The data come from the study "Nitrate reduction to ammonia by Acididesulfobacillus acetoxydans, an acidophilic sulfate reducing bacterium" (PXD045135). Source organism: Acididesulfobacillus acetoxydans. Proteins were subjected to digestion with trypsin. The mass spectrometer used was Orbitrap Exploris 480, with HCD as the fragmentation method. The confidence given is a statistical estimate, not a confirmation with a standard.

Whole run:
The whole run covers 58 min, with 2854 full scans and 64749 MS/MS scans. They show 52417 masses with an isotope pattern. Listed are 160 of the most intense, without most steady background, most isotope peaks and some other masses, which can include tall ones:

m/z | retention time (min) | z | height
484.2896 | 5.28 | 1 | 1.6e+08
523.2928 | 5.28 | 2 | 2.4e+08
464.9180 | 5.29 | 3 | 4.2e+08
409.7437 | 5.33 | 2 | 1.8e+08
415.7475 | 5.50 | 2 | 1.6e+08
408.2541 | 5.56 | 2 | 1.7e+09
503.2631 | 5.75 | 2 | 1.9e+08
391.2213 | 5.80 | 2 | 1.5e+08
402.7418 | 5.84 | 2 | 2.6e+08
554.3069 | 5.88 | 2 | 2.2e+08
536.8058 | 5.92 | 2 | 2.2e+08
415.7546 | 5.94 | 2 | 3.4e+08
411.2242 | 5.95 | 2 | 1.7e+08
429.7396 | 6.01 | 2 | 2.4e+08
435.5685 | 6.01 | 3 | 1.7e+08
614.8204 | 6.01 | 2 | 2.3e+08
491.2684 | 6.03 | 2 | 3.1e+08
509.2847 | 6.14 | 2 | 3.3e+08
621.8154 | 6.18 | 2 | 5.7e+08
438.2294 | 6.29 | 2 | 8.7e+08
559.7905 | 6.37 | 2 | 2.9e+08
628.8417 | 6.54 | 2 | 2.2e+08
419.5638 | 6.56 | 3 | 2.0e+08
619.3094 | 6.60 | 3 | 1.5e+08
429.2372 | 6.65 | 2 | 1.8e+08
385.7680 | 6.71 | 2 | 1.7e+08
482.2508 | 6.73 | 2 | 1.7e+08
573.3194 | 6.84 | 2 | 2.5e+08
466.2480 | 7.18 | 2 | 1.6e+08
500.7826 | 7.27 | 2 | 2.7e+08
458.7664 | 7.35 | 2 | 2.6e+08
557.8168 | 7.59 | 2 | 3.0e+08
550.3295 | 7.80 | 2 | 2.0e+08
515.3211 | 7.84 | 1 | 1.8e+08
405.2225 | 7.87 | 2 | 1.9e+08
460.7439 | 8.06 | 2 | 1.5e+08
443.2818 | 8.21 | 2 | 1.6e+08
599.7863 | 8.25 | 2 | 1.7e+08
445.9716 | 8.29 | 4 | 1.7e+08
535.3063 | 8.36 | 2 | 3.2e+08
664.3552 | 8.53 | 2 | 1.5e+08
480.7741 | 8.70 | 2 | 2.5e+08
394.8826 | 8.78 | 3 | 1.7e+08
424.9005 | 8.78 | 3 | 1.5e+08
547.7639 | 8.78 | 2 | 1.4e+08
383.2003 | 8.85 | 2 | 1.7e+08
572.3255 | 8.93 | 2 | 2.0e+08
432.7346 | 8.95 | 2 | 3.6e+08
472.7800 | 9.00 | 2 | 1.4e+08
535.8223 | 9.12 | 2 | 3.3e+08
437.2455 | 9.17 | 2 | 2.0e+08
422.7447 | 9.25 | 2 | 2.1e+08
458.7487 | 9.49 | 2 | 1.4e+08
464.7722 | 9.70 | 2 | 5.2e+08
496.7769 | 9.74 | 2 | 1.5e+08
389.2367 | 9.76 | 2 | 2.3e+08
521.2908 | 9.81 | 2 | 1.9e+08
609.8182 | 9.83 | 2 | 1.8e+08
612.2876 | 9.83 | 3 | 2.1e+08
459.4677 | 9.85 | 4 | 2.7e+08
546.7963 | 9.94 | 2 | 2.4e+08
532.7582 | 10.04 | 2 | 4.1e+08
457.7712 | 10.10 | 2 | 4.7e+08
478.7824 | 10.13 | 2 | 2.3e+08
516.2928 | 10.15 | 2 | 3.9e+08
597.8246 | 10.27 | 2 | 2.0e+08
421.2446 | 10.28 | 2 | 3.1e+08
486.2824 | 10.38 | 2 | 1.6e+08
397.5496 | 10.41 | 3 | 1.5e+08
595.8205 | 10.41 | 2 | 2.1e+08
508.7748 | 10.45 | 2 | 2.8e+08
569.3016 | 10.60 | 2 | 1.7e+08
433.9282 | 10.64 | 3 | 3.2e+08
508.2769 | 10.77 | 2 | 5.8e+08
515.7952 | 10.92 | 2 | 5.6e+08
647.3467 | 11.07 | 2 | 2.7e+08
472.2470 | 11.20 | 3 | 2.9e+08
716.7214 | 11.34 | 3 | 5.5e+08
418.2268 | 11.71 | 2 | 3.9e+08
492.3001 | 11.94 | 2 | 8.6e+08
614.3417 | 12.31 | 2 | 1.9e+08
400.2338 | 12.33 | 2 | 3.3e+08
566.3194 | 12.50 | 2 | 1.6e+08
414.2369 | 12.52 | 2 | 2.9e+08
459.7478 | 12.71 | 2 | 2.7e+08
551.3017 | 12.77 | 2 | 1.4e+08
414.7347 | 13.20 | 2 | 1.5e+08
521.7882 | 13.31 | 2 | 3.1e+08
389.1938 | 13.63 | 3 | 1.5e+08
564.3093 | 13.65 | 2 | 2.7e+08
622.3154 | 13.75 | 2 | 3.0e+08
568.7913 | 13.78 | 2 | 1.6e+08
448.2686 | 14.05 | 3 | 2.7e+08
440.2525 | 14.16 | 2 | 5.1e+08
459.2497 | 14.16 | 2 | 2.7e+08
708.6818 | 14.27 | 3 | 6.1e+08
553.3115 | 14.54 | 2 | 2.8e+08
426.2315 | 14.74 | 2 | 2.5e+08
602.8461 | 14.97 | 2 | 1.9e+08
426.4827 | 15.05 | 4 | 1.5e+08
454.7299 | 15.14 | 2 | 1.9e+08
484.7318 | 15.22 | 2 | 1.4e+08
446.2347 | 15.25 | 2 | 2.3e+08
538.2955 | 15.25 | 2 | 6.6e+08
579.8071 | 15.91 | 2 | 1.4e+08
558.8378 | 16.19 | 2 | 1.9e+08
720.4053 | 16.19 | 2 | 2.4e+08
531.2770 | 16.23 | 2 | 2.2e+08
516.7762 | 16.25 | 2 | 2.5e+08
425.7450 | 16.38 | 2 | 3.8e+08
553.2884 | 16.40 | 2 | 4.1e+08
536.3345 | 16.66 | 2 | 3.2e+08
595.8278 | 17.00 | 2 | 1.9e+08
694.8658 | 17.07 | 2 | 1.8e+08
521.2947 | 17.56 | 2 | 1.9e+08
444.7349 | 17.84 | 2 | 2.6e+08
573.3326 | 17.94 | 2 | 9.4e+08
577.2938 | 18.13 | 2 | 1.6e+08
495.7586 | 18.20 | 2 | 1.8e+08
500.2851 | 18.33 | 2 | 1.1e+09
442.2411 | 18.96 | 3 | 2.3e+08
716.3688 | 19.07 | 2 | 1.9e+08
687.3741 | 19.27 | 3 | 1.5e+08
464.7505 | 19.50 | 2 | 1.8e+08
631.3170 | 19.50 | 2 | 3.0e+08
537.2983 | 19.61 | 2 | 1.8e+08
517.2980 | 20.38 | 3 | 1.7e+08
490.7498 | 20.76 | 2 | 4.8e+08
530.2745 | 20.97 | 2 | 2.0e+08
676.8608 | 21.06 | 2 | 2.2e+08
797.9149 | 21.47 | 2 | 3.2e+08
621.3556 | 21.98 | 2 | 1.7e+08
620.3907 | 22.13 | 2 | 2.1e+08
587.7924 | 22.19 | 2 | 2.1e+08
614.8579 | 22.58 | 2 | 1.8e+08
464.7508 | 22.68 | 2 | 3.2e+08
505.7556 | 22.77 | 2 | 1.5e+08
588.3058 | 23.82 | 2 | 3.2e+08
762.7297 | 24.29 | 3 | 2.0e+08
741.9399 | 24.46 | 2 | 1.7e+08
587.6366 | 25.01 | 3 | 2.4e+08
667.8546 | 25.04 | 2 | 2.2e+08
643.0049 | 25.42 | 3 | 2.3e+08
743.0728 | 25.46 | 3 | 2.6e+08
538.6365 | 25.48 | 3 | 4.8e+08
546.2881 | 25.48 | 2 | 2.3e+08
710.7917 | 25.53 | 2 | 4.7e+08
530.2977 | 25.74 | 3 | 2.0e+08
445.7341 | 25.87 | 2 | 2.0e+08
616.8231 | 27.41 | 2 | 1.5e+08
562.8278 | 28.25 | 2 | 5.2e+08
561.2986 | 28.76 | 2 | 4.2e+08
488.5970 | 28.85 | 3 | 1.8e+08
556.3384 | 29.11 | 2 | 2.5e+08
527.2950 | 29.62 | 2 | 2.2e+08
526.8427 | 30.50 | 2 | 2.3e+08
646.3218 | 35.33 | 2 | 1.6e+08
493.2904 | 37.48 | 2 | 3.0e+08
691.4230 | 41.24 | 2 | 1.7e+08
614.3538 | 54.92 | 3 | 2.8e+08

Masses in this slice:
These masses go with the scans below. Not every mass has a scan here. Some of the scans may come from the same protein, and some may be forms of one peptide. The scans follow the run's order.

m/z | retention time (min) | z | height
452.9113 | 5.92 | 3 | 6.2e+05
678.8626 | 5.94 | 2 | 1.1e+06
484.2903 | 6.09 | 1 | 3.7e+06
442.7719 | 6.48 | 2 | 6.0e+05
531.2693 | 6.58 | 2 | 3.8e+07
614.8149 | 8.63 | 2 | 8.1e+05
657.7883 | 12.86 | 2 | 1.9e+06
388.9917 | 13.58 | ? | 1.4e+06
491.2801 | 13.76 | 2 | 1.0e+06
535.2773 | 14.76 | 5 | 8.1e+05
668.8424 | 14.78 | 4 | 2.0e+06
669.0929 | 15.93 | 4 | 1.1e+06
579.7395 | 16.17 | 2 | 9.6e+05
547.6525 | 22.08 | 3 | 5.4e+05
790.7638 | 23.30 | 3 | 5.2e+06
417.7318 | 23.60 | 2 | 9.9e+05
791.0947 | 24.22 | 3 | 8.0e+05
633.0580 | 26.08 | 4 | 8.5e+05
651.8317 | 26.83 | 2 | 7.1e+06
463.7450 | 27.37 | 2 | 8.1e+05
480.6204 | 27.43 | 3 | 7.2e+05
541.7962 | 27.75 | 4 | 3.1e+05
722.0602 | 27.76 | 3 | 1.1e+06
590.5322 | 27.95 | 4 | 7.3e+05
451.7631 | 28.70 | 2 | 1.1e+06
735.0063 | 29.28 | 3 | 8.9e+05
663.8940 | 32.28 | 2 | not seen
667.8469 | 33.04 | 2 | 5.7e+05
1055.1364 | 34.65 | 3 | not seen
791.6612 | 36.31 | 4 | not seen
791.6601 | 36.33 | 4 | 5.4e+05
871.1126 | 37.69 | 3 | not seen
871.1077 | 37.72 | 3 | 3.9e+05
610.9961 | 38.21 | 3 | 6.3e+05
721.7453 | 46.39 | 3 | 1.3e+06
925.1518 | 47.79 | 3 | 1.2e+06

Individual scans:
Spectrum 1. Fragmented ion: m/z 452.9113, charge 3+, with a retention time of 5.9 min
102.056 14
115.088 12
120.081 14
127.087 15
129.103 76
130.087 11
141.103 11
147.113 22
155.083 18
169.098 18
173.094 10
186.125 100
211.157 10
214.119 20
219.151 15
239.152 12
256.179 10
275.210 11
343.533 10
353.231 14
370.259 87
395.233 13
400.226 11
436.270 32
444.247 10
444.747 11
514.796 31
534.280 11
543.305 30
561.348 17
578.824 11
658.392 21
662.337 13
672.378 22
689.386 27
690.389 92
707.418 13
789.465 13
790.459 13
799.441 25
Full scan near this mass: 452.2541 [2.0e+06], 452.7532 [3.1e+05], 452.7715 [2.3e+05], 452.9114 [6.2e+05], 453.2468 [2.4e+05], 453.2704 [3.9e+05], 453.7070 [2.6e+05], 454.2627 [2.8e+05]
Interpretation: EAAGPENAQTLKK
Estimated probability: 90%
Protein: endopeptidase La (DEACI_0412, A0A8S0WL26)
Fragment assignments: y1-18 129.103; y9^2 514.796; y10^2 543.305; y1 147.113; a1 102.056; y1-17 130.087; y2 275.210; y11^2 578.824; a2 173.094

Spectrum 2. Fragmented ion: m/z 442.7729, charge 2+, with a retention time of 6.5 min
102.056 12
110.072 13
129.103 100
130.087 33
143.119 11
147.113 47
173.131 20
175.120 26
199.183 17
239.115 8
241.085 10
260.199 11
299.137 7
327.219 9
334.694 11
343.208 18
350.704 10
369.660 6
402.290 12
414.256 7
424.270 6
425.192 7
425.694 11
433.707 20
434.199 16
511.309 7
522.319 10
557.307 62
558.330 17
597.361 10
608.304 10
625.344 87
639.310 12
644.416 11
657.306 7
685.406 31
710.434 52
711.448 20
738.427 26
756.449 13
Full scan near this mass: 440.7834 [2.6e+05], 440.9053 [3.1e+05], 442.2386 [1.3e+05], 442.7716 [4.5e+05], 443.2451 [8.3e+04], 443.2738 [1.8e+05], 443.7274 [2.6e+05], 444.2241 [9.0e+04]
Interpretation: GLRPSNLK
Estimated probability: 99%
Protein: Natural resistance-associated macrophage protein (DEACI_1006, A0A8S0VW48)
Fragment assignments: y1-18 129.103; b6 625.344; a7 710.434; y1 147.113; y1-17 130.087; b7 738.427; y5 558.330; y2 260.199; a2 143.119; b6-17 608.304; b3 327.219; b5 511.309; y7^2 414.256; internal-PSN 299.137; b4 424.270

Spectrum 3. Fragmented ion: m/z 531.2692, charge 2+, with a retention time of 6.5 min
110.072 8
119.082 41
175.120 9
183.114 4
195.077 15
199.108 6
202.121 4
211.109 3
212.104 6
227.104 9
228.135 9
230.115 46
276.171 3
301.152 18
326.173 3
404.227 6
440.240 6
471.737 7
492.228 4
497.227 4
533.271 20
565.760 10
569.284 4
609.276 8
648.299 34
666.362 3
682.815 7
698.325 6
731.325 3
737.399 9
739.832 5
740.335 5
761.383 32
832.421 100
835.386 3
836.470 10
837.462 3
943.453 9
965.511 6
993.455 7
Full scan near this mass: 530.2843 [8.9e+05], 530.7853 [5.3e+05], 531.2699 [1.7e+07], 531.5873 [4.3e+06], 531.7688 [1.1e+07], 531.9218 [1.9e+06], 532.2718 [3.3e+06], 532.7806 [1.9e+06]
Interpretation: TQALDEQTR
Estimated probability: 99%
Protein: Protein-export membrane protein SecF (secF, A0A8S0WG93)
Fragment assignments: y7 832.421; b2 230.115; y5 648.299; y6 761.383; y4 533.271; b3 301.152; y1 175.120; y8-17 943.453; y8-18^2 471.737; y3 404.227; b2-18 212.104; a2 202.121; y2 276.171
Further peaks fit a co-eluting peptide: LNFSHGTHEEHGAR [z=3] - b2 228.135; y4 440.240; y5 569.284; y6 698.325; y7 835.386; y9 993.455

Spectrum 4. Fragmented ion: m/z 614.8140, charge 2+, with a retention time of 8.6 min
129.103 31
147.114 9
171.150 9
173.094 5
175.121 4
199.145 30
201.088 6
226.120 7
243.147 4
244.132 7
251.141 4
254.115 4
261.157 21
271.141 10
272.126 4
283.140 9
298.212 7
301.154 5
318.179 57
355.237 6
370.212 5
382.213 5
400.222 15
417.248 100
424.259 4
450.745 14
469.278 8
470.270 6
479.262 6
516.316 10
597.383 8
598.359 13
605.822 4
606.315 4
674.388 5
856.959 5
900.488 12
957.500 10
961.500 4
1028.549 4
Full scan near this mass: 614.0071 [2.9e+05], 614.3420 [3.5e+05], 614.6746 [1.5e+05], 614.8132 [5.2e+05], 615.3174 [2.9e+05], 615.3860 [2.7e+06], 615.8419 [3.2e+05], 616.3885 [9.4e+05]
Relative to scan 1, this peptide measures about 128.10 Da lighter. The peaks in common include that scan's y1. Shifted by that mass, divided by the ion's charge: that scan's y9^2 to 450.745 (y8^2 here), y10^2 to 479.262 (y9^2 here).
Interpretation: EAAGPENAQTLK
Estimated probability: 90%
Protein: endopeptidase La (DEACI_0412, A0A8S0WL26)
Fragment assignments: y1-18 129.103; y8^2 450.745; y8 900.488; y9 957.500; y1 147.114; a3 244.132; y9^2 479.262; b2 201.088; y6 674.388; a2 173.094; b3 272.126; precursor-18^2 605.822; y10 1028.549; b3-18 254.115; precursor-17^2 606.315

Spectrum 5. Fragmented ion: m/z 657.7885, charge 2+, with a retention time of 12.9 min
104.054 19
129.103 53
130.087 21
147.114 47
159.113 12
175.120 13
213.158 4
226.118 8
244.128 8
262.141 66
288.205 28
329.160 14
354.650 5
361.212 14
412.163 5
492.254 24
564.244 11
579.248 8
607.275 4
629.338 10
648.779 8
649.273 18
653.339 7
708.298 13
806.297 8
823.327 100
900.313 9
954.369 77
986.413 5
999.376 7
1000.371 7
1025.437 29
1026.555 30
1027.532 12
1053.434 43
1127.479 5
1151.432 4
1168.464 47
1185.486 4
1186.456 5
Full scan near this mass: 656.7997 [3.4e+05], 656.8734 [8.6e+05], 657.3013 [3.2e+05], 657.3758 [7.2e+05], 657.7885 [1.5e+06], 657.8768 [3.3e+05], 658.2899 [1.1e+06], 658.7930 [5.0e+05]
Interpretation: RGDSYEDMVDK
Estimated probability: 99%
Protein: Protein-export membrane protein SecF (secF, A0A8S0WG93)
Fragment assignments: b7 823.327; b8 954.369; y2 262.141; y1-18 129.103; y1 147.114; b10 1168.464; b9 1053.434; a9 1025.437; y4 492.254; y1-17 130.087; immonium M 104.054; precursor-17^2 649.273; b3 329.160; y3 361.212; b6 708.298; b5 579.248; precursor-18^2 648.779; b7-17 806.297; y2-18 244.128; y8 986.413; b7^2 412.163; b6^2 354.650; b10-17 1151.432; y5 607.275

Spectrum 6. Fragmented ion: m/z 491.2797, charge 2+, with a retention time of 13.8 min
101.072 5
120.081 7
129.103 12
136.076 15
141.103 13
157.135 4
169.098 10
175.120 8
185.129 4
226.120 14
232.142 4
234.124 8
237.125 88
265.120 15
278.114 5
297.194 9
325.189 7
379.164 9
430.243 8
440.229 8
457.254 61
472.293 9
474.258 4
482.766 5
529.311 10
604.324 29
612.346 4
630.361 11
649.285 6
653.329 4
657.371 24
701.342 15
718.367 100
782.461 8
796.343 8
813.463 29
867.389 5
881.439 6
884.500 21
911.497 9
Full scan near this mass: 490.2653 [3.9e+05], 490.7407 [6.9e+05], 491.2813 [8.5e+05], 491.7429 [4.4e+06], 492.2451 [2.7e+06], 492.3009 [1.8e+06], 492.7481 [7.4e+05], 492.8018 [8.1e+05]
Interpretation: unidentified

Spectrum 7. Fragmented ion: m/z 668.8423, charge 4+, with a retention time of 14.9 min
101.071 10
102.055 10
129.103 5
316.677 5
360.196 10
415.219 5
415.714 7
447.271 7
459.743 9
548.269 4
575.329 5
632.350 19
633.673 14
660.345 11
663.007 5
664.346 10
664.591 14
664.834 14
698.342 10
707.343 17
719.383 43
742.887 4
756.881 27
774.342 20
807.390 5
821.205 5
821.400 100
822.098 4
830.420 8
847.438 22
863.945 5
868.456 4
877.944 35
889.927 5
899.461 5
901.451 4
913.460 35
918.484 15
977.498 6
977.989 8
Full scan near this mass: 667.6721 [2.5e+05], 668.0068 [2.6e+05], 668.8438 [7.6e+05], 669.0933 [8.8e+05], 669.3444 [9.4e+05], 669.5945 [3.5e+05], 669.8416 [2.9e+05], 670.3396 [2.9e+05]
Interpretation: NGRTETDGRPELSVEIAQSGQSGRK
Estimated probability: 90%
Protein: Protein-export membrane protein SecF (secF, A0A8S0WG93)
Fragment assignments: b15^2 821.400; y7 719.383; b17^2 913.460; b16^2 877.944; b14^2 756.881; y8 847.438; b7 774.342; y6 632.350; b13^2 707.343; y9 918.484; y18^3 633.673; precursor-17^4 664.591; b13-18^2 698.342; immonium Q 101.071; precursor-18^4 664.346; immonium E 102.055; y7^2 360.196; y9^2 459.743; y8-17 830.420; y8-17^2 415.714; y4 447.271; b18^2 977.498; y1-18 129.103; y8-18^2 415.219; y5 575.329; y6^2 316.677; y9-17 901.451

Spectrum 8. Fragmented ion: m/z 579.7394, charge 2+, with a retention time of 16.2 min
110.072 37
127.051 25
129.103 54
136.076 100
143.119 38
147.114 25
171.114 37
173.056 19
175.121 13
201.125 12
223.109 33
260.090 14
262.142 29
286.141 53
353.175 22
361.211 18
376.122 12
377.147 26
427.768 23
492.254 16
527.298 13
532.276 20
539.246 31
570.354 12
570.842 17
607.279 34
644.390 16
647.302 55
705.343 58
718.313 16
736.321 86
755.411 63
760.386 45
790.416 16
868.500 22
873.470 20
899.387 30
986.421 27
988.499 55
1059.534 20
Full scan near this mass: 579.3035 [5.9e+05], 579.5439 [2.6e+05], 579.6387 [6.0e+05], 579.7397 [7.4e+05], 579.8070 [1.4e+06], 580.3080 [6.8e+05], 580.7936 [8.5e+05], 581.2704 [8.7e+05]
Relative to scan 5, the neutral mass is about 156.10 Da lighter. Recurring here: that scan's y1, y2, y3, y4, y5 and y8. Moved by the same mass: scan 5's b3 to 173.056 (b2 here).
Interpretation: GDSYEDMVDK
Estimated probability: 99%
Protein: Protein-export membrane protein SecF (secF, A0A8S0WG93)
Fragment assignments: immonium Y 136.076; y6 736.321; y1-18 129.103; y5 607.279; y7 899.387; y2 262.142; y8 986.421; y1 147.114; b2 173.056; y3 361.211; y6-18 718.313; y4 492.254; b3 260.090; internal-EDM 376.122
Further peaks fit a co-eluting peptide: VADLIDANAEK [z=2] - b2 171.114; b3 286.141; y5 532.276; y6 647.302; y7 760.386; y8 873.470; y9 988.499; y10 1059.534

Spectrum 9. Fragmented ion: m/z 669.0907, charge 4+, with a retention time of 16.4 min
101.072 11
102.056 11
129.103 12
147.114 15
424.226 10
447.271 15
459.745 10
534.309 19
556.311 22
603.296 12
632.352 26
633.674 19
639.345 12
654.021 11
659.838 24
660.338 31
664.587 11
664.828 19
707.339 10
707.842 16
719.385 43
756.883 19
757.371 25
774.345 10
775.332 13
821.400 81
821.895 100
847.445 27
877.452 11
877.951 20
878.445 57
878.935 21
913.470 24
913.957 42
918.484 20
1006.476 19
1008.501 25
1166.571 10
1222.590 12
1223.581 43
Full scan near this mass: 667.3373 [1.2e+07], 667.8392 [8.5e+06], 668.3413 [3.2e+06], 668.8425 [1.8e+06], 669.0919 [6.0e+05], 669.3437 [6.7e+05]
Compared with scan 7, this peptide measures about 0.99 Da heavier. Shared peaks include scan 7's y4, y6, y7, y8, y9, y9^2 and y18^3. Moved by the same mass, divided by the ion's charge: scan 7's b7 to 775.332, b13^2 to 707.842, b14^2 to 757.371, b15^2 to 821.895, b17^2 to 913.957.
Interpretation: N(+0.98)GRTETDGRPELSVEIAQSGQSGRK
Estimated probability: 75%
Runners-up: none of these 25%
Protein: Protein-export membrane protein SecF (secF, A0A8S0WG93), if the peptide is right
Fragment assignments: b15^2 821.895; y7 719.385; b17^2 913.957; y8 847.445; y6 632.352; b14^2 757.371; y9 918.484; y18^3 633.674; precursor-17^4 664.828; b13^2 707.842; y1 147.114; y4 447.271; b7 775.332; y1-18 129.103; immonium E 102.056; immonium Q 101.072; precursor-18^4 664.587; y9^2 459.745; y8^2 424.226

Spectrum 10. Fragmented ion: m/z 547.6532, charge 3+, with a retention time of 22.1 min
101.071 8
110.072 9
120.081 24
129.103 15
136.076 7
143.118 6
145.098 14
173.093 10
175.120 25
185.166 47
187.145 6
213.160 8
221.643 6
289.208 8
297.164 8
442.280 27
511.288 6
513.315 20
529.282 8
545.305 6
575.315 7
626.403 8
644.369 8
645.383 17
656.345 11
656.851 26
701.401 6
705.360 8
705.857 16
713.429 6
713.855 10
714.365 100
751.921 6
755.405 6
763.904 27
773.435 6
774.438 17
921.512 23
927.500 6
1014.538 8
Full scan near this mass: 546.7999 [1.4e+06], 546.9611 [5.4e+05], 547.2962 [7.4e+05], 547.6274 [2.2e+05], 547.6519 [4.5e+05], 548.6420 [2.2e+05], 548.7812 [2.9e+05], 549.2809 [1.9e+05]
Interpretation: LVGRFPAGESLAPAVR as its M+1 isotope
Estimated probability: 90%
Protein: HD/PDEase domain protein (DEACI_0122, A0A8S0XA45)
Fragment assignments: a2 185.166; y4 442.280; y1 175.120; immonium F 120.081; y5 513.315; b2 213.160; b10 1014.538; y6 626.403; b9 927.500; y15-17^2 755.405; y4^2 221.643; y7 713.429

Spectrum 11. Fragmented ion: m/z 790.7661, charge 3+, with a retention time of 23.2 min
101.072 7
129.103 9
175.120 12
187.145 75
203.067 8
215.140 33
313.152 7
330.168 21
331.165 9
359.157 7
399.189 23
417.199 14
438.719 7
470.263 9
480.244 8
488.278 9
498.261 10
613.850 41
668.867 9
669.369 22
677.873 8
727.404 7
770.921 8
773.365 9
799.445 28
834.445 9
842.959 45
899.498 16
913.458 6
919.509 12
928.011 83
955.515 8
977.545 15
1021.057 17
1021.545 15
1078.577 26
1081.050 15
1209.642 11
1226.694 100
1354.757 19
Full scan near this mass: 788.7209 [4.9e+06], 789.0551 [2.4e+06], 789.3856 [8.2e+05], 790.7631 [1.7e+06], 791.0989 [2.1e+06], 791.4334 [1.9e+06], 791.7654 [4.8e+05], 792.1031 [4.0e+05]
Interpretation: TLDSVGLSGSVQPSNGNKEVLIR
Estimated probability: 99%
Protein: Protein-export membrane protein SecF (secF, A0A8S0WG93)
Fragment assignments: y11 1226.694; y18^2 928.011; a2 187.145; y16^2 842.959; y11^2 613.850; b2 215.140; y15^2 799.445; y21^2 1078.577; b4-18 399.189; y12-17^2 669.369; b3 330.168; y12 1354.757; y20^2 1021.057; y17^2 899.498; y19^2 977.545; b4 417.199; y1 175.120; b5-18 498.261; y12-18^2 668.867; y16-17^2 834.445; internal-SGSV 331.165; y12^2 677.873; y14^2 770.921; internal-DS 203.067; internal-DSVG 359.157; immonium Q 101.072; internal-QPS 313.152

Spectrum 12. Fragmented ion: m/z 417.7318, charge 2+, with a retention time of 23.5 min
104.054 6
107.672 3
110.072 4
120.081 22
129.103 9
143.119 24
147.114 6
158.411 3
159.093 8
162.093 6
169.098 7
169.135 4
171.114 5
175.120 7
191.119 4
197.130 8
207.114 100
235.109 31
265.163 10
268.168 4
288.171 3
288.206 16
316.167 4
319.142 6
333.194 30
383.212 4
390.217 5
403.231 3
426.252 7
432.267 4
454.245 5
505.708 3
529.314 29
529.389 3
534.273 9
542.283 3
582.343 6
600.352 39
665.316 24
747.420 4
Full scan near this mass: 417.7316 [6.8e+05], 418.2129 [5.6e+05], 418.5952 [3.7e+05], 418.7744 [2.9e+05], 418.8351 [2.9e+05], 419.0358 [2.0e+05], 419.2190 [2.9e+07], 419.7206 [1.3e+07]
Interpretation: SFAPVWK
Estimated probability: 99%
Protein: 3'-5' exonuclease DinG (dinG, A0A8S0XBF6)
Fragment assignments: a2 207.114; y5 600.352; b2 235.109; y2 333.194; y4 529.314; immonium F 120.081; y4^2 265.163; y1-18 129.103; internal-PV 197.130; immonium W 159.093; internal-AP 169.098; y1 147.114; internal-APVW 454.245; internal-APV 268.168; internal-PVW 383.212; y2-17 316.167; y6 747.420; y3 432.267; internal-PV-28 169.135

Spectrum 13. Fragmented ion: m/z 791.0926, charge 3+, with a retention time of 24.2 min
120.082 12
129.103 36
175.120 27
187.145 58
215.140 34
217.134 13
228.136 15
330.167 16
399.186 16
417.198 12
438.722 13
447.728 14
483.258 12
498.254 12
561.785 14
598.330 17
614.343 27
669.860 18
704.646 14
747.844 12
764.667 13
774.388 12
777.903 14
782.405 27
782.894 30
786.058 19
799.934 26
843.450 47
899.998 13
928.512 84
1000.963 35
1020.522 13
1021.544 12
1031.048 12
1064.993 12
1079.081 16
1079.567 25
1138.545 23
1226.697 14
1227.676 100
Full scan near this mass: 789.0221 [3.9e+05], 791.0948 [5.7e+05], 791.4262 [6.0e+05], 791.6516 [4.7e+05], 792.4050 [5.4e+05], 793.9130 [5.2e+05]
Relative to scan 11, this peptide measures about 0.98 Da heavier. The peaks in common include scan 11's b2, b3, b4 and y1. Moved by the same mass, divided by the ion's charge: that scan's y11 to 1227.676, y11^2 to 614.343, y15^2 to 799.934, y16^2 to 843.450, y17^2 to 899.998.
Interpretation: TLDSVGLSGSVQPSN(+0.98)GNKEVLIR
Estimated probability: 60%
Runners-up: TLDSVGLSGSVQPSNGN(+0.98)KEVLIR 15%; none of these 25%
Protein: Protein-export membrane protein SecF (secF, A0A8S0WG93), if the peptide is right
Fragment assignments, taking the likeliest candidate: y11 1227.676; y18^2 928.512; a2 187.145; y16^2 843.450; b2 215.140; y1 175.120; y11^2 614.343; y15^2 799.934; y12-17^2 669.860; b3 330.167; y21^2 1079.081; b4-18 399.186; internal-VQ 228.136; y17^2 899.998; y20^2 1021.544; b5-18 498.254; b4 417.198

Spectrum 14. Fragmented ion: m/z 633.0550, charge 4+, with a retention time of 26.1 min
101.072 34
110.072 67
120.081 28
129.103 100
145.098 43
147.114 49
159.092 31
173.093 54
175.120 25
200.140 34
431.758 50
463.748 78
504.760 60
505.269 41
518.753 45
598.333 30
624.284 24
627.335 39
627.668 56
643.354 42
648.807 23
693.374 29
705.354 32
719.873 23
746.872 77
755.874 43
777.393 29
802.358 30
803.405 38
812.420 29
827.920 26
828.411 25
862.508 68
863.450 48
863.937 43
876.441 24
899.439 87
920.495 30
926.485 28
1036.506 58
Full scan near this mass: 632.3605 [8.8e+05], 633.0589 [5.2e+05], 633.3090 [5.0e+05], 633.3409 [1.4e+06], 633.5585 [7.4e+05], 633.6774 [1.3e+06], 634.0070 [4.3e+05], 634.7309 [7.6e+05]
Interpretation: NLWHLSHEGGDLEDPWNEPKR
Estimated probability: 60%
Runners-up: none of these 40%
Protein: Argininosuccinate synthase (argG, A0A8S0VW08), if the peptide is right
Fragment assignments: y7^2 463.748; immonium H 110.072; y5 643.354; a2 200.140; immonium W 159.092; b14^2 802.358; y7 926.485; y1 175.120; internal-PWNEP 624.284

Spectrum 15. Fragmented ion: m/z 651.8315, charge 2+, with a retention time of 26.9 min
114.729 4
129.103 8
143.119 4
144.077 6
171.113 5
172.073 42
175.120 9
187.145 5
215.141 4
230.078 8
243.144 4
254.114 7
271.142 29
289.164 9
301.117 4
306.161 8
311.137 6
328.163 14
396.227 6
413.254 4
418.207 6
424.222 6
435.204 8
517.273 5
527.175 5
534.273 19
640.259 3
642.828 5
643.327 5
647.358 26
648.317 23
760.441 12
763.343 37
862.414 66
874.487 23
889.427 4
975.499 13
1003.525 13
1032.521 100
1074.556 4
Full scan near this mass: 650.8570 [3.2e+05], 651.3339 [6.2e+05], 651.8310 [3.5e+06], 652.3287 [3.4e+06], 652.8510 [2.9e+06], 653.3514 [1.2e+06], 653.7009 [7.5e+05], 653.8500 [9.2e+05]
Interpretation: NGVGIVDMVENR
Estimated probability: 99%
Protein: Argininosuccinate synthase (argG, A0A8S0VW08)
Fragment assignments: y9 1032.521; y7 862.414; b2 172.073; y6 763.343; b3 271.142; y5 648.317; b4 328.163; y8 975.499; y1 175.120; y2 289.164; b3-17 254.114; y3 418.207; a2 144.077; b4-17 311.137; b5-17 424.222; precursor-18^2 M+1 643.327; internal-GI 171.113; precursor-18^2 642.828; y4 517.273; internal-GI-28 143.119; a3 243.144
Further peaks fit a co-eluting peptide: GGDAENLIVEMR [z=2] - b3 230.078; b4 301.117; y2 306.161; y3 435.204; y4 534.273; y5 647.358; y6 760.441; y7 874.487; y8 1003.525

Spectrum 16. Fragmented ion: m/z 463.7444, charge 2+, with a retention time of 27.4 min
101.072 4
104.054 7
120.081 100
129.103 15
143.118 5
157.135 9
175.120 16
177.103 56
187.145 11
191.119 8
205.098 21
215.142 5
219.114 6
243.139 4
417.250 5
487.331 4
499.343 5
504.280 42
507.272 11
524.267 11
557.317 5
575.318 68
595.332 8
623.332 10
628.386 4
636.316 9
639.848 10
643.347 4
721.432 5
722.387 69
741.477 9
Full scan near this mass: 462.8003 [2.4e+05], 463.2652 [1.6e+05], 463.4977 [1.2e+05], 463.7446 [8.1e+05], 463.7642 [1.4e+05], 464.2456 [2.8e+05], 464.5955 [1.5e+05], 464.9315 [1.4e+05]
Interpretation: GFFASLER
Estimated probability: 99%
Protein: 3'-5' exonuclease DinG (dinG, A0A8S0XBF6)
Fragment assignments: immonium F 120.081; y6 722.387; y5 575.318; a2 177.103; y4 504.280; b2 205.098; y1 175.120; internal-FA-28 191.119; internal-FA 219.114; y3 417.250

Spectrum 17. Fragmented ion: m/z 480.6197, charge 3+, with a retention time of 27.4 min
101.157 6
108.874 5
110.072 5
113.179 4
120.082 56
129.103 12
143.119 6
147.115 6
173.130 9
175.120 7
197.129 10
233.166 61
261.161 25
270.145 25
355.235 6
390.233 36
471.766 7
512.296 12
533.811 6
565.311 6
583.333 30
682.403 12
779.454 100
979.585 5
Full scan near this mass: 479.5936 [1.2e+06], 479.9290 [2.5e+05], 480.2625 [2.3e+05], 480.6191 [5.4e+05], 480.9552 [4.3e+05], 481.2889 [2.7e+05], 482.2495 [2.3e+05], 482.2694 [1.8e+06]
Interpretation: LFLSSLPVATHVR
Estimated probability: 99%
Protein: 3'-5' exonuclease DinG (dinG, A0A8S0XBF6)
Fragment assignments: y7 779.454; a2 233.166; immonium F 120.082; y7^2 390.233; y5 583.333; b2 261.161; y6 682.403; y4 512.296; internal-PV 197.129; y1 175.120; y10^2 533.811; immonium H 110.072

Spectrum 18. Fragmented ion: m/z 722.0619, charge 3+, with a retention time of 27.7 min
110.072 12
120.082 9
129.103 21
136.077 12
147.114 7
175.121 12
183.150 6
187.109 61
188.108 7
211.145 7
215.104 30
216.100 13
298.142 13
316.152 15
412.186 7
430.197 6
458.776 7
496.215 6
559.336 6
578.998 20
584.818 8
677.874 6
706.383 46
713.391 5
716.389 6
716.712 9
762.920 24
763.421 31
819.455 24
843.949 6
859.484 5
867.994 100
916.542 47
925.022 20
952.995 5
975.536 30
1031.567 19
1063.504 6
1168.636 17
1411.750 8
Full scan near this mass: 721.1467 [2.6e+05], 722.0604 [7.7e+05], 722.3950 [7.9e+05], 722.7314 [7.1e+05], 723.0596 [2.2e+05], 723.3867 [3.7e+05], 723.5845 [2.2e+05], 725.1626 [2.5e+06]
Interpretation: DVTNPLLGSVHDPIFQGAKR
Estimated probability: 99%
Protein: endopeptidase La (DEACI_0412, A0A8S0WL26)
Fragment assignments: y16^2 867.994; a2 187.109; y8 916.542; y13^2 706.383; y14^2 M+1 763.421; y18^2 975.536; b2 215.104; y15^2 819.455; y14^2 762.920; y17^2 925.022; y9 1031.567; y10 1168.636; b3 316.152; internal-TN 216.100; b3-18 298.142; y1 175.121; immonium H 110.072; immonium F 120.082; y10^2 584.818; y13 1411.750; internal-PL 211.145; b4-18 412.186; y8^2 458.776; y12^2 677.874; internal-PL-28 183.150; y5 559.336; precursor-17^3 716.389; b4 430.197; y16-17^2 859.484

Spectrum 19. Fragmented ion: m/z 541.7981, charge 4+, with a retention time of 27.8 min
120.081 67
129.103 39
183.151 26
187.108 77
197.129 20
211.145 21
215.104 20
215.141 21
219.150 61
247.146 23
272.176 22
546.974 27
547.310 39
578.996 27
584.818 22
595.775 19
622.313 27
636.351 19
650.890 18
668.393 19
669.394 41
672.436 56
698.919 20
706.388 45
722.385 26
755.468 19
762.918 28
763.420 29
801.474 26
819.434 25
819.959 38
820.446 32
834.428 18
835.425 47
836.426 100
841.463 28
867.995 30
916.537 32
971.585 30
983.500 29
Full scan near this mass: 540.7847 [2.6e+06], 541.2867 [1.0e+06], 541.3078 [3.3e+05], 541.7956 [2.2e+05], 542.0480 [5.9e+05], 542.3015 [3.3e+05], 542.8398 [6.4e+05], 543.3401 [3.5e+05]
Same neutral mass as scan 18, at another charge and at about the same time. Shared peaks include scan 18's b2, y8, y10^2, y14^2 and y16^2.
Interpretation: DVTNPLLGSVHDPIFQGAKR
Estimated probability: 90%
Protein: endopeptidase La (DEACI_0412, A0A8S0WL26)
Fragment assignments: a2 187.108; immonium F 120.081; y6 706.388; y8 916.537; y16^2 867.995; y14^2 M+1 763.420; y14^2 762.918; y16^3 578.996; b6-18 622.313; y10^2 584.818; b2 215.104

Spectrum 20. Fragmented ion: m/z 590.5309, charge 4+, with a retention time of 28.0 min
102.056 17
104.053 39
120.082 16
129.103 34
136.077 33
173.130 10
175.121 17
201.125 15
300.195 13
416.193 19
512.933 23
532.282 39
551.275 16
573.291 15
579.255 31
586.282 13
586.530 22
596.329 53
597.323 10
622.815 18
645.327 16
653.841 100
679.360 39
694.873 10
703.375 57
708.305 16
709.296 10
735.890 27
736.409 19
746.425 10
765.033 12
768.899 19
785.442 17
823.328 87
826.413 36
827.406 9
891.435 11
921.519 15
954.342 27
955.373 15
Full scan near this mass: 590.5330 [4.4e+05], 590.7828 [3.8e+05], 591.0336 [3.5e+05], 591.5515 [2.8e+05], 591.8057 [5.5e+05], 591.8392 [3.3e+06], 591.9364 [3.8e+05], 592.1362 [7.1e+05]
Against scan 5, the neutral mass is about 1044.53 Da heavier. The peaks in common include scan 5's b5, b6 and b7.
Interpretation: RGDSYEDMVDKSVWQTMRR
Estimated probability: 99%
Protein: Protein-export membrane protein SecF (secF, A0A8S0WG93)
Fragment assignments: y10^2 653.841; b7 823.328; y11^2 703.375; y9^2 596.329; immonium M 104.053; y8^2 532.282; y13^2 826.413; immonium Y 136.077; b5 579.255; y12^3 512.933; precursor-17^4 M+1 586.530; b4 416.193; y12^2 768.899; y1 175.121; immonium E 102.056; y13^3 551.275; b6 708.305; y10-17^2 645.327; precursor-17^4 586.282; y11-17^2 694.873

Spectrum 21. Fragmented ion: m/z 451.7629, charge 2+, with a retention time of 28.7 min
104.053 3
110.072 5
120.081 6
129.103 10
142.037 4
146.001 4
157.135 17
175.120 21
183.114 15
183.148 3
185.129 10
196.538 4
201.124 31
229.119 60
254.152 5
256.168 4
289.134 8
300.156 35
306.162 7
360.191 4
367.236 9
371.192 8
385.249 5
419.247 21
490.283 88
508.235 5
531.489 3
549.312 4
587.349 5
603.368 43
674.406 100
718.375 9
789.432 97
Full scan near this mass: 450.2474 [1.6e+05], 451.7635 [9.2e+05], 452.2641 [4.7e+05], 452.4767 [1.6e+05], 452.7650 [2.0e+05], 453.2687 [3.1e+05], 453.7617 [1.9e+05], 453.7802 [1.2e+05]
Interpretation: LDALALMR
Estimated probability: 99%
Protein: endopeptidase La (DEACI_0412, A0A8S0WL26)
Fragment assignments: y6 674.406; y7 789.432; y4 490.283; b2 229.119; y5 603.368; b3 300.156; a2 201.124; y1 175.120; y3 419.247; internal-AL-28 157.135; internal-AL 185.129; y2-17 289.134; internal-DALA 371.192; y2 306.162; internal-ALA 256.168; immonium M 104.053

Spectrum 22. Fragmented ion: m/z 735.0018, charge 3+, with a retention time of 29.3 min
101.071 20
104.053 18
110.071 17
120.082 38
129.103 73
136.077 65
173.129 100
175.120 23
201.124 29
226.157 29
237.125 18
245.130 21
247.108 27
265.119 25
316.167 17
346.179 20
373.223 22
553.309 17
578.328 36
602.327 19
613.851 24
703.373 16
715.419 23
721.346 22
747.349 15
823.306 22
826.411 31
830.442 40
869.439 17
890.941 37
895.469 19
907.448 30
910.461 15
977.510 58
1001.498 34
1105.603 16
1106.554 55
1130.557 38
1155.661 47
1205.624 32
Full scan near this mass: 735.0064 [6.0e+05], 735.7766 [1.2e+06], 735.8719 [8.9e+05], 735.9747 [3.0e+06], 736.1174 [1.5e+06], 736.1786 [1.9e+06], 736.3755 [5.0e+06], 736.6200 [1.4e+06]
Relative to scan 20, the neutral mass is about 156.11 Da lighter. Shared peaks include scan 20's y1, y11^2 and y13^2.
Interpretation: GDSYEDMVDKSVWQTMRR
Estimated probability: 60%
Runners-up: none of these 40%
Protein: Protein-export membrane protein SecF (secF, A0A8S0WG93), if the peptide is right
Fragment assignments: immonium Y 136.077; y14^2 890.941; y13^2 826.411; y1 175.120; immonium Q 101.071; immonium M 104.053; y11^2 703.373
Further peaks fit a co-eluting peptide: YTVEFDLTQPTR [z=2] - b2 265.119; y5 602.327; y7 830.442; y8 977.510; y9 1106.554

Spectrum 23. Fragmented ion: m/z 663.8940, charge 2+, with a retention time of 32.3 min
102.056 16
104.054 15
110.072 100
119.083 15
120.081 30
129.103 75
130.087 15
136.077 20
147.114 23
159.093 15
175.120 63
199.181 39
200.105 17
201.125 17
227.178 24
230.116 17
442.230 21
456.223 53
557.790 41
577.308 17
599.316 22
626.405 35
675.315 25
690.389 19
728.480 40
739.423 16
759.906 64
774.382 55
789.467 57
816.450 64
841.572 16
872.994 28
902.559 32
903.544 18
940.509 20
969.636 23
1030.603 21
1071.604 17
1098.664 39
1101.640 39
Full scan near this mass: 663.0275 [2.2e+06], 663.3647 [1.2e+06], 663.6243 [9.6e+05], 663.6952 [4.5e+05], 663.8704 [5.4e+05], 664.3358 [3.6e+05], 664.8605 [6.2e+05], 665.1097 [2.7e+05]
Interpretation: VRVEDVLEVLR
Estimated probability: 90%
Protein: endopeptidase La (DEACI_0412, A0A8S0WL26)
Fragment assignments: y1 175.120; y6 728.480; b5 599.316; b8 940.509; y9 1071.604; immonium E 102.056

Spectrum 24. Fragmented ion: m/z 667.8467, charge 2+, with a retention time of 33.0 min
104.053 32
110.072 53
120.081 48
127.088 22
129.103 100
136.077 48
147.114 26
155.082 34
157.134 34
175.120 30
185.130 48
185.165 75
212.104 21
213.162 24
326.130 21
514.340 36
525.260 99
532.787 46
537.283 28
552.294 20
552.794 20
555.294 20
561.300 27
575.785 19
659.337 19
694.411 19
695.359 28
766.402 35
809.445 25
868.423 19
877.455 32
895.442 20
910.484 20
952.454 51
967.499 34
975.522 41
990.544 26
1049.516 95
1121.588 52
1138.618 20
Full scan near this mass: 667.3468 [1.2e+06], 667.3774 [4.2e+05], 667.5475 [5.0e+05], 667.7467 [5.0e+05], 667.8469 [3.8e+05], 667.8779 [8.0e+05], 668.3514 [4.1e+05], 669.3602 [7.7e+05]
Interpretation: ALTPGEAFELMR
Estimated probability: 99%
Protein: HD/PDEase domain protein (DEACI_0122, A0A8S0XA45)
Fragment assignments: y9^2 525.260; y9 1049.516; y8 952.454; b2 185.130; immonium F 120.081; y6 766.402; a2 157.134; immonium M 104.053; y1 175.120; y5 695.359; y7 895.442; y10^2 575.785; precursor-17^2 659.337

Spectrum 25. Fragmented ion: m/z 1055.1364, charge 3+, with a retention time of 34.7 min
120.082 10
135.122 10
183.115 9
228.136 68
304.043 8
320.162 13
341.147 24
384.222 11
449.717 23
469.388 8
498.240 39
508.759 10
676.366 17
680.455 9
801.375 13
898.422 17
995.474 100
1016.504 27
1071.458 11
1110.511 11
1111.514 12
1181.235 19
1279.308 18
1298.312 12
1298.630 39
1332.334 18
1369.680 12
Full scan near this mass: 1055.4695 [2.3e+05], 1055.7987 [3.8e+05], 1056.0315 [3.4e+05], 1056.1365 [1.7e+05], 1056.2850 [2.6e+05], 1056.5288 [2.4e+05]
Interpretation: YGVMPEQDDPYTPQDFAVDPPPNDWNR
Estimated probability: 60%
Runners-up: none of these 40%
Protein: Papain cysteine protease (DEACI_0557, A0A8S0XBP0), if the peptide is right
Fragment assignments: y8 995.474; y8^2 498.240; internal-PQD 341.147; y7^2 449.717; y7 898.422; b3 320.162; y6 801.375; y9 M+1 1111.514; y9 1110.511; immonium F 120.082

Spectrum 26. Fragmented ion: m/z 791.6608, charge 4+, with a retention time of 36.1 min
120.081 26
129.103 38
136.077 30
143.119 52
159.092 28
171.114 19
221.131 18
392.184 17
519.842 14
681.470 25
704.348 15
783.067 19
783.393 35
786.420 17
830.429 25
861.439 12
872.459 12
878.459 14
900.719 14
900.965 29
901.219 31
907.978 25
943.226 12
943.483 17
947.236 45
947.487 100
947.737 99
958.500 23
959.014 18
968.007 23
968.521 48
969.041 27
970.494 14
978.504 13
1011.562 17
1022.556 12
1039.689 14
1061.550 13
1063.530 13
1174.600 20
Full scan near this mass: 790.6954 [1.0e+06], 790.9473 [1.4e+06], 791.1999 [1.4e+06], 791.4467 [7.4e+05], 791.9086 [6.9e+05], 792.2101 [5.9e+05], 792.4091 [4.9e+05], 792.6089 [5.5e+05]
Interpretation: DLYLLGAAPEDAPDEPTHLELGFKEGIPR
Estimated probability: 60%
Runners-up: none of these 40%
Protein: Argininosuccinate synthase (argG, A0A8S0VW08), if the peptide is right
Fragment assignments: immonium Y 136.077; immonium F 120.081; y23^3 830.429; y17^2 968.007; y21^3 783.067; y17-18^2 959.014; b3 392.184

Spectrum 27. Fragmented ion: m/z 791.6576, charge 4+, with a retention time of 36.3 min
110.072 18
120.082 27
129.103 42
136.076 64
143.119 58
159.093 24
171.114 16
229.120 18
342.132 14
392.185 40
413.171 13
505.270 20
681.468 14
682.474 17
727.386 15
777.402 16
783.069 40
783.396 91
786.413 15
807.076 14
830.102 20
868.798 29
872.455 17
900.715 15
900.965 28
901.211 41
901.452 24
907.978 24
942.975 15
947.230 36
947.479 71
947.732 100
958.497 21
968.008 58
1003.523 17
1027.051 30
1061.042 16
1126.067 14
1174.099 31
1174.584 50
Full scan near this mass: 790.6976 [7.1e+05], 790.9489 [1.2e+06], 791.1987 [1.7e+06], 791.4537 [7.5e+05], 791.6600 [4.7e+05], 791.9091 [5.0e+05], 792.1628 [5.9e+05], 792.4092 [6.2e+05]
Interpretation: DLYLLGAAPEDAPDEPTHLELGFKEGIPR
Estimated probability: 90%
Protein: Argininosuccinate synthase (argG, A0A8S0VW08)
Fragment assignments: immonium Y 136.076; y17^2 968.008; y21^3 783.069; b3 392.185; y21^2 1174.099; immonium F 120.082; b4 505.270; immonium H 110.072; b2 229.120; y18^2 1003.523; y19^2 1061.042; internal-PED 342.132; internal-APED 413.171

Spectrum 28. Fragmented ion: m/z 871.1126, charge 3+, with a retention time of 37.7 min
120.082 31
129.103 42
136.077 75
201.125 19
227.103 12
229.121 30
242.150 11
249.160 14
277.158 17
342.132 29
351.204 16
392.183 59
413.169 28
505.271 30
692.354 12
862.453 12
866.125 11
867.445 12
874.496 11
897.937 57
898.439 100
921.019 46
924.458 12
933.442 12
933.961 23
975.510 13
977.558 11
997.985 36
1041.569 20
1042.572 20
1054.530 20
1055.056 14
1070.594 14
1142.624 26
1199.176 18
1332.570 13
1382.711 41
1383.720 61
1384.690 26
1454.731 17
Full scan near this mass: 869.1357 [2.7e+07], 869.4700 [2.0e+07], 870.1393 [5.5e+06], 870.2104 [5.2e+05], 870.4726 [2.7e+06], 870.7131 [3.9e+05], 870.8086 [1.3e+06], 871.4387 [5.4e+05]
Compared with scan 27, the neutral mass is about 552.29 Da lighter. The peaks in common include scan 27's b2, b3 and b4. Shifted by that mass, divided by the ion's charge: that scan's y21^2 to 897.937 (y16^2 here).
Interpretation: DLYLLGAAPEDAPDEPTHLELGFK
Estimated probability: 90%
Protein: Argininosuccinate synthase (argG, A0A8S0VW08)
Fragment assignments: y16^2 M+1 898.439; immonium Y 136.077; y12 M+1 1383.720; b3 392.183; y16^2 897.937; y1-18 129.103; y12 1382.711; immonium F 120.082; b2 229.121; b4 505.271; internal-PED 342.132; internal-APED 413.169; y9 M+1 1042.572; y9 1041.569; a2 201.125; y2-17 277.158; y3 351.204; y17-18^2 924.458; y17^2 933.442; internal-LGA 242.150

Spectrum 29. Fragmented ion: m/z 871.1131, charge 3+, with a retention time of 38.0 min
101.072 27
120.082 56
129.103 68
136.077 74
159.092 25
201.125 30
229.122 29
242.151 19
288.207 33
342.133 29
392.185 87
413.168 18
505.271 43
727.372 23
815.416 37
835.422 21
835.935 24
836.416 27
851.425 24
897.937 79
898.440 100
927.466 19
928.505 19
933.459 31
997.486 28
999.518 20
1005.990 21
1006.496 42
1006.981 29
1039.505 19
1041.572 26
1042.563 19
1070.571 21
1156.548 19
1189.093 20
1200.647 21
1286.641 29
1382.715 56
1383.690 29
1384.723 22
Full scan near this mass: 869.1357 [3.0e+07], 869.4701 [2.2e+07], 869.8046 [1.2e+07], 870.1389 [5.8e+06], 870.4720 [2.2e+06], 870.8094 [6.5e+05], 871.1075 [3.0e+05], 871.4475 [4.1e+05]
Same precursor as scan 28 and at about the same time. The peaks in common include that scan's b2, b3, b4, y9, y12, y16^2 and y17^2.
Interpretation: DLYLLGAAPEDAPDEPTHLELGFK
Estimated probability: 90%
Protein: Argininosuccinate synthase (argG, A0A8S0VW08)
Fragment assignments: y16^2 M+1 898.440; b3 392.185; y16^2 897.937; immonium Y 136.077; y1-18 129.103; immonium F 120.082; y12 1382.715; b4 505.271; y17^2 933.459; a2 201.125; internal-PED 342.133; b2 229.122; y19^2 997.486; y9 1041.572; y13^2 727.372; internal-LGA 242.151; internal-APED 413.168

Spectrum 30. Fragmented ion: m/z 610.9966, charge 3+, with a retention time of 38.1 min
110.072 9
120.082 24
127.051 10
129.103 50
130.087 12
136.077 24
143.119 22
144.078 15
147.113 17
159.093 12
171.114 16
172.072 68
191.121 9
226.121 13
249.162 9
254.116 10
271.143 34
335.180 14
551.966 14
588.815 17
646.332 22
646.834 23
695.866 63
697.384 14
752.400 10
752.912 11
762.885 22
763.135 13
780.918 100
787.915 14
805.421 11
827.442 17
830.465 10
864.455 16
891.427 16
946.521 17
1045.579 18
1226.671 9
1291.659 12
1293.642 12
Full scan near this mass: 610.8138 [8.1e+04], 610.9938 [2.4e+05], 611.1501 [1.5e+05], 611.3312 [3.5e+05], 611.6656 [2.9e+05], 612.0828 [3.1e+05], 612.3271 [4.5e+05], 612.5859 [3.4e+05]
Compared with scan 15, this peptide measures about 528.32 Da heavier. Recurring here: scan 15's b2 and b3. Moved by the same mass: that scan's y3 to 946.521 (y8 here), y4 to 1045.579 (y9 here), y6 to 1291.659 (y11 here).
Interpretation: NGVGIVDMVENRLVGMK
Estimated probability: 99%
Protein: Argininosuccinate synthase (argG, A0A8S0VW08)
Fragment assignments: y14^2 780.918; b2 172.072; y12^2 695.866; y1-18 129.103; b3 271.143; y11^2 M+1 646.834; y11^2 646.332; internal-GI-28 143.119; y9 1045.579; y10^2 588.815; y1 147.113; y8 946.521; internal-GI 171.114; a2 144.078; y3 335.180; y11 1291.659; y1-17 130.087; b3-17 254.116; y13^2 752.400; y15^2 830.465

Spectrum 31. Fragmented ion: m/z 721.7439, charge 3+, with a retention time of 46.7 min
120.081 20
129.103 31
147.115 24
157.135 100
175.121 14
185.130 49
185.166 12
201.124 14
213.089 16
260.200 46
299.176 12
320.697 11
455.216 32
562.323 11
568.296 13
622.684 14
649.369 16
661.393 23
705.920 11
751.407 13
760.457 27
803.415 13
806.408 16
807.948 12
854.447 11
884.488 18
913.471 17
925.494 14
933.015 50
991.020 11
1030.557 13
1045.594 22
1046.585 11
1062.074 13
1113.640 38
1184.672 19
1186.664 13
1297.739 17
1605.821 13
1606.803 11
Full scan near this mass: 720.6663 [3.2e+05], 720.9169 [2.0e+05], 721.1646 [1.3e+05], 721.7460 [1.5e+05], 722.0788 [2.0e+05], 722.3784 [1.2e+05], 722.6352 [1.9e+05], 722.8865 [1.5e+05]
Interpretation: ALNPDLEIIAPWRLWDIK
Estimated probability: 99%
Protein: Argininosuccinate synthase (argG, A0A8S0VW08)
Fragment assignments: a2 157.135; y15^2 933.015; b2 185.130; y2 260.200; y8 1113.640; internal-PDLE 455.216; y1-18 129.103; y1 147.115; y9 1184.672; y14^2 884.488; y10 1297.739; y10^2 649.369; internal-PD 213.089; b3 299.176; y11^2 705.920; y17^2 1046.585

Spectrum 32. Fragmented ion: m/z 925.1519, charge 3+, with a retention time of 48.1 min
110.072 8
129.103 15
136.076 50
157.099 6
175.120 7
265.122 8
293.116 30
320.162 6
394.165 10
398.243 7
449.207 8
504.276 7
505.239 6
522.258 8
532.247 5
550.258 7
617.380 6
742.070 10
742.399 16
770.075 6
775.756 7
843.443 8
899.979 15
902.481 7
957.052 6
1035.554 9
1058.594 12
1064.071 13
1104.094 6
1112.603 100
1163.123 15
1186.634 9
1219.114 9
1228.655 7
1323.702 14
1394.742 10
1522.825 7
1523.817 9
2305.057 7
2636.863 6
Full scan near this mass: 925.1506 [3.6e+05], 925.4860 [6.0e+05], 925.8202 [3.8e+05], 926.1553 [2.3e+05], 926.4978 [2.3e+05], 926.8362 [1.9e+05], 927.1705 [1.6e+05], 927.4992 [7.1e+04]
Interpretation: GVYETPGGTILYQAHQALEQLTLDR
Estimated probability: 99%
Protein: Argininosuccinate synthase (argG, A0A8S0VW08)
Fragment assignments: y20^2 1112.603; immonium Y 136.076; internal-YE 293.116; y15^2 899.979; y21^2 1163.123; a2 129.103; y11 1323.702; y19^2 1064.071; y9 1058.594; internal-YET 394.165; y12 1394.742; y18^2 1035.554; y13 M+1 1523.817; y22-17^2 1219.114; y10 1186.634; internal-YE-28 265.122; y14^2 843.443; immonium H 110.072; a5 522.258; b4 449.207; y13 1522.825; b5 550.258; y1 175.120; y4 504.276; y20-17^2 1104.094; b3 320.162; b2 157.099; b5-18 532.247

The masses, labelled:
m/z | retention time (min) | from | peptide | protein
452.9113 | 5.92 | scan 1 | EAAGPENAQTLKK | endopeptidase La (A0A8S0WL26)
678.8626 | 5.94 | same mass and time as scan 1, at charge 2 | EAAGPENAQTLKK | endopeptidase La (A0A8S0WL26)
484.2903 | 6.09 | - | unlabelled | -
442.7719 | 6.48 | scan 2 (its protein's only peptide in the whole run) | GLRPSNLK | Natural resistance-associated macrophage protein (A0A8S0VW48) (rests on one peptide)
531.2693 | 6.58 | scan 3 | TQALDEQTR | secF
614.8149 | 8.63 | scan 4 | EAAGPENAQTLK | endopeptidase La (A0A8S0WL26)
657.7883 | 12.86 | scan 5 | RGDSYEDMVDK | secF
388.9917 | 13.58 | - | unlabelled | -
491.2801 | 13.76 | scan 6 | unlabelled | -
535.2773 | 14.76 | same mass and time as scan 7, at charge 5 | NGRTETDGRPELSVEIAQSGQSGRK | secF
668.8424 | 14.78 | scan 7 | NGRTETDGRPELSVEIAQSGQSGRK | secF
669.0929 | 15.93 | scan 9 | N(+0.98)GRTETDGRPELSVEIAQSGQSGRK (uncertain) | secF, if the peptide is right
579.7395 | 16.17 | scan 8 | GDSYEDMVDK | secF
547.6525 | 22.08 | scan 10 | LVGRFPAGESLAPAVR as its M+1 isotope | HD/PDEase domain protein (A0A8S0XA45)
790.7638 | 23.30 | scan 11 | TLDSVGLSGSVQPSNGNKEVLIR | secF
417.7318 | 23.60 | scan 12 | SFAPVWK | dinG
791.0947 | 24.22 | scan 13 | TLDSVGLSGSVQPSN(+0.98)GNKEVLIR (uncertain) | secF, if the peptide is right
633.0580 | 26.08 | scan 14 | NLWHLSHEGGDLEDPWNEPKR (uncertain) | argG, if the peptide is right
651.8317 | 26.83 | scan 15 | NGVGIVDMVENR | argG
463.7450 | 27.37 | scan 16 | GFFASLER | dinG
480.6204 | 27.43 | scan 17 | LFLSSLPVATHVR | dinG
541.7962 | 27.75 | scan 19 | DVTNPLLGSVHDPIFQGAKR | endopeptidase La (A0A8S0WL26)
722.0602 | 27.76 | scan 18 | DVTNPLLGSVHDPIFQGAKR | endopeptidase La (A0A8S0WL26)
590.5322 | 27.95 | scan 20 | RGDSYEDMVDKSVWQTMRR | secF
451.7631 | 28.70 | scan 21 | LDALALMR | endopeptidase La (A0A8S0WL26)
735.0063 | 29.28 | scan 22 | GDSYEDMVDKSVWQTMRR (uncertain) | secF, if the peptide is right
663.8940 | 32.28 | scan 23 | VRVEDVLEVLR | endopeptidase La (A0A8S0WL26)
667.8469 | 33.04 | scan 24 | ALTPGEAFELMR | HD/PDEase domain protein (A0A8S0XA45)
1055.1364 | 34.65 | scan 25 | YGVMPEQDDPYTPQDFAVDPPPNDWNR (uncertain) | Papain cysteine protease (A0A8S0XBP0), if the peptide is right
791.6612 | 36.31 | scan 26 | DLYLLGAAPEDAPDEPTHLELGFKEGIPR (uncertain) | argG, if the peptide is right
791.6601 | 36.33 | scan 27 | DLYLLGAAPEDAPDEPTHLELGFKEGIPR | argG
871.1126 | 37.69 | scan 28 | DLYLLGAAPEDAPDEPTHLELGFK | argG
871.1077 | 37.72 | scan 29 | DLYLLGAAPEDAPDEPTHLELGFK | argG
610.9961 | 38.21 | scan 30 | NGVGIVDMVENRLVGMK | argG
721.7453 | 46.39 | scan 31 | ALNPDLEIIAPWRLWDIK | argG
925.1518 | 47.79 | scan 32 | GVYETPGGTILYQAHQALEQLTLDR | argG

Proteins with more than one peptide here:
- Scans 1, 4, 18, 19, 21 and 23: 5 peptides of endopeptidase La (DEACI_0412, A0A8S0WL26). These scans cover residues 48-55, 135-147, 246-265 and 433-443 of its 629 residues.
- Scans 3, 5, 7, 8, 11 and 20: 6 peptides of Protein-export membrane protein SecF (secF, A0A8S0WG93). These scans cover residues 29-53, 149-180 and 300-318 of its 387 residues. Scans 9, 13 and 22 may belong here too.
- Scans 10 and 24: 2 peptides of HD/PDEase domain protein (DEACI_0122, A0A8S0XA45). These scans cover residues 111-126 and 388-399 of its 419 residues.
- Scans 12, 16 and 17: 3 peptides of 3'-5' exonuclease DinG (dinG, A0A8S0XBF6). These scans cover residues 182-189, 633-639 and 884-896 of its 932 residues.
- Scans 15, 27, 28, 29, 30, 31 and 32: 6 peptides of Argininosuccinate synthase (argG, A0A8S0VW08). These scans cover residues 132-149, 199-227, 250-266 and 269-293 of its 401 residues. Scans 14 and 26 may belong here too.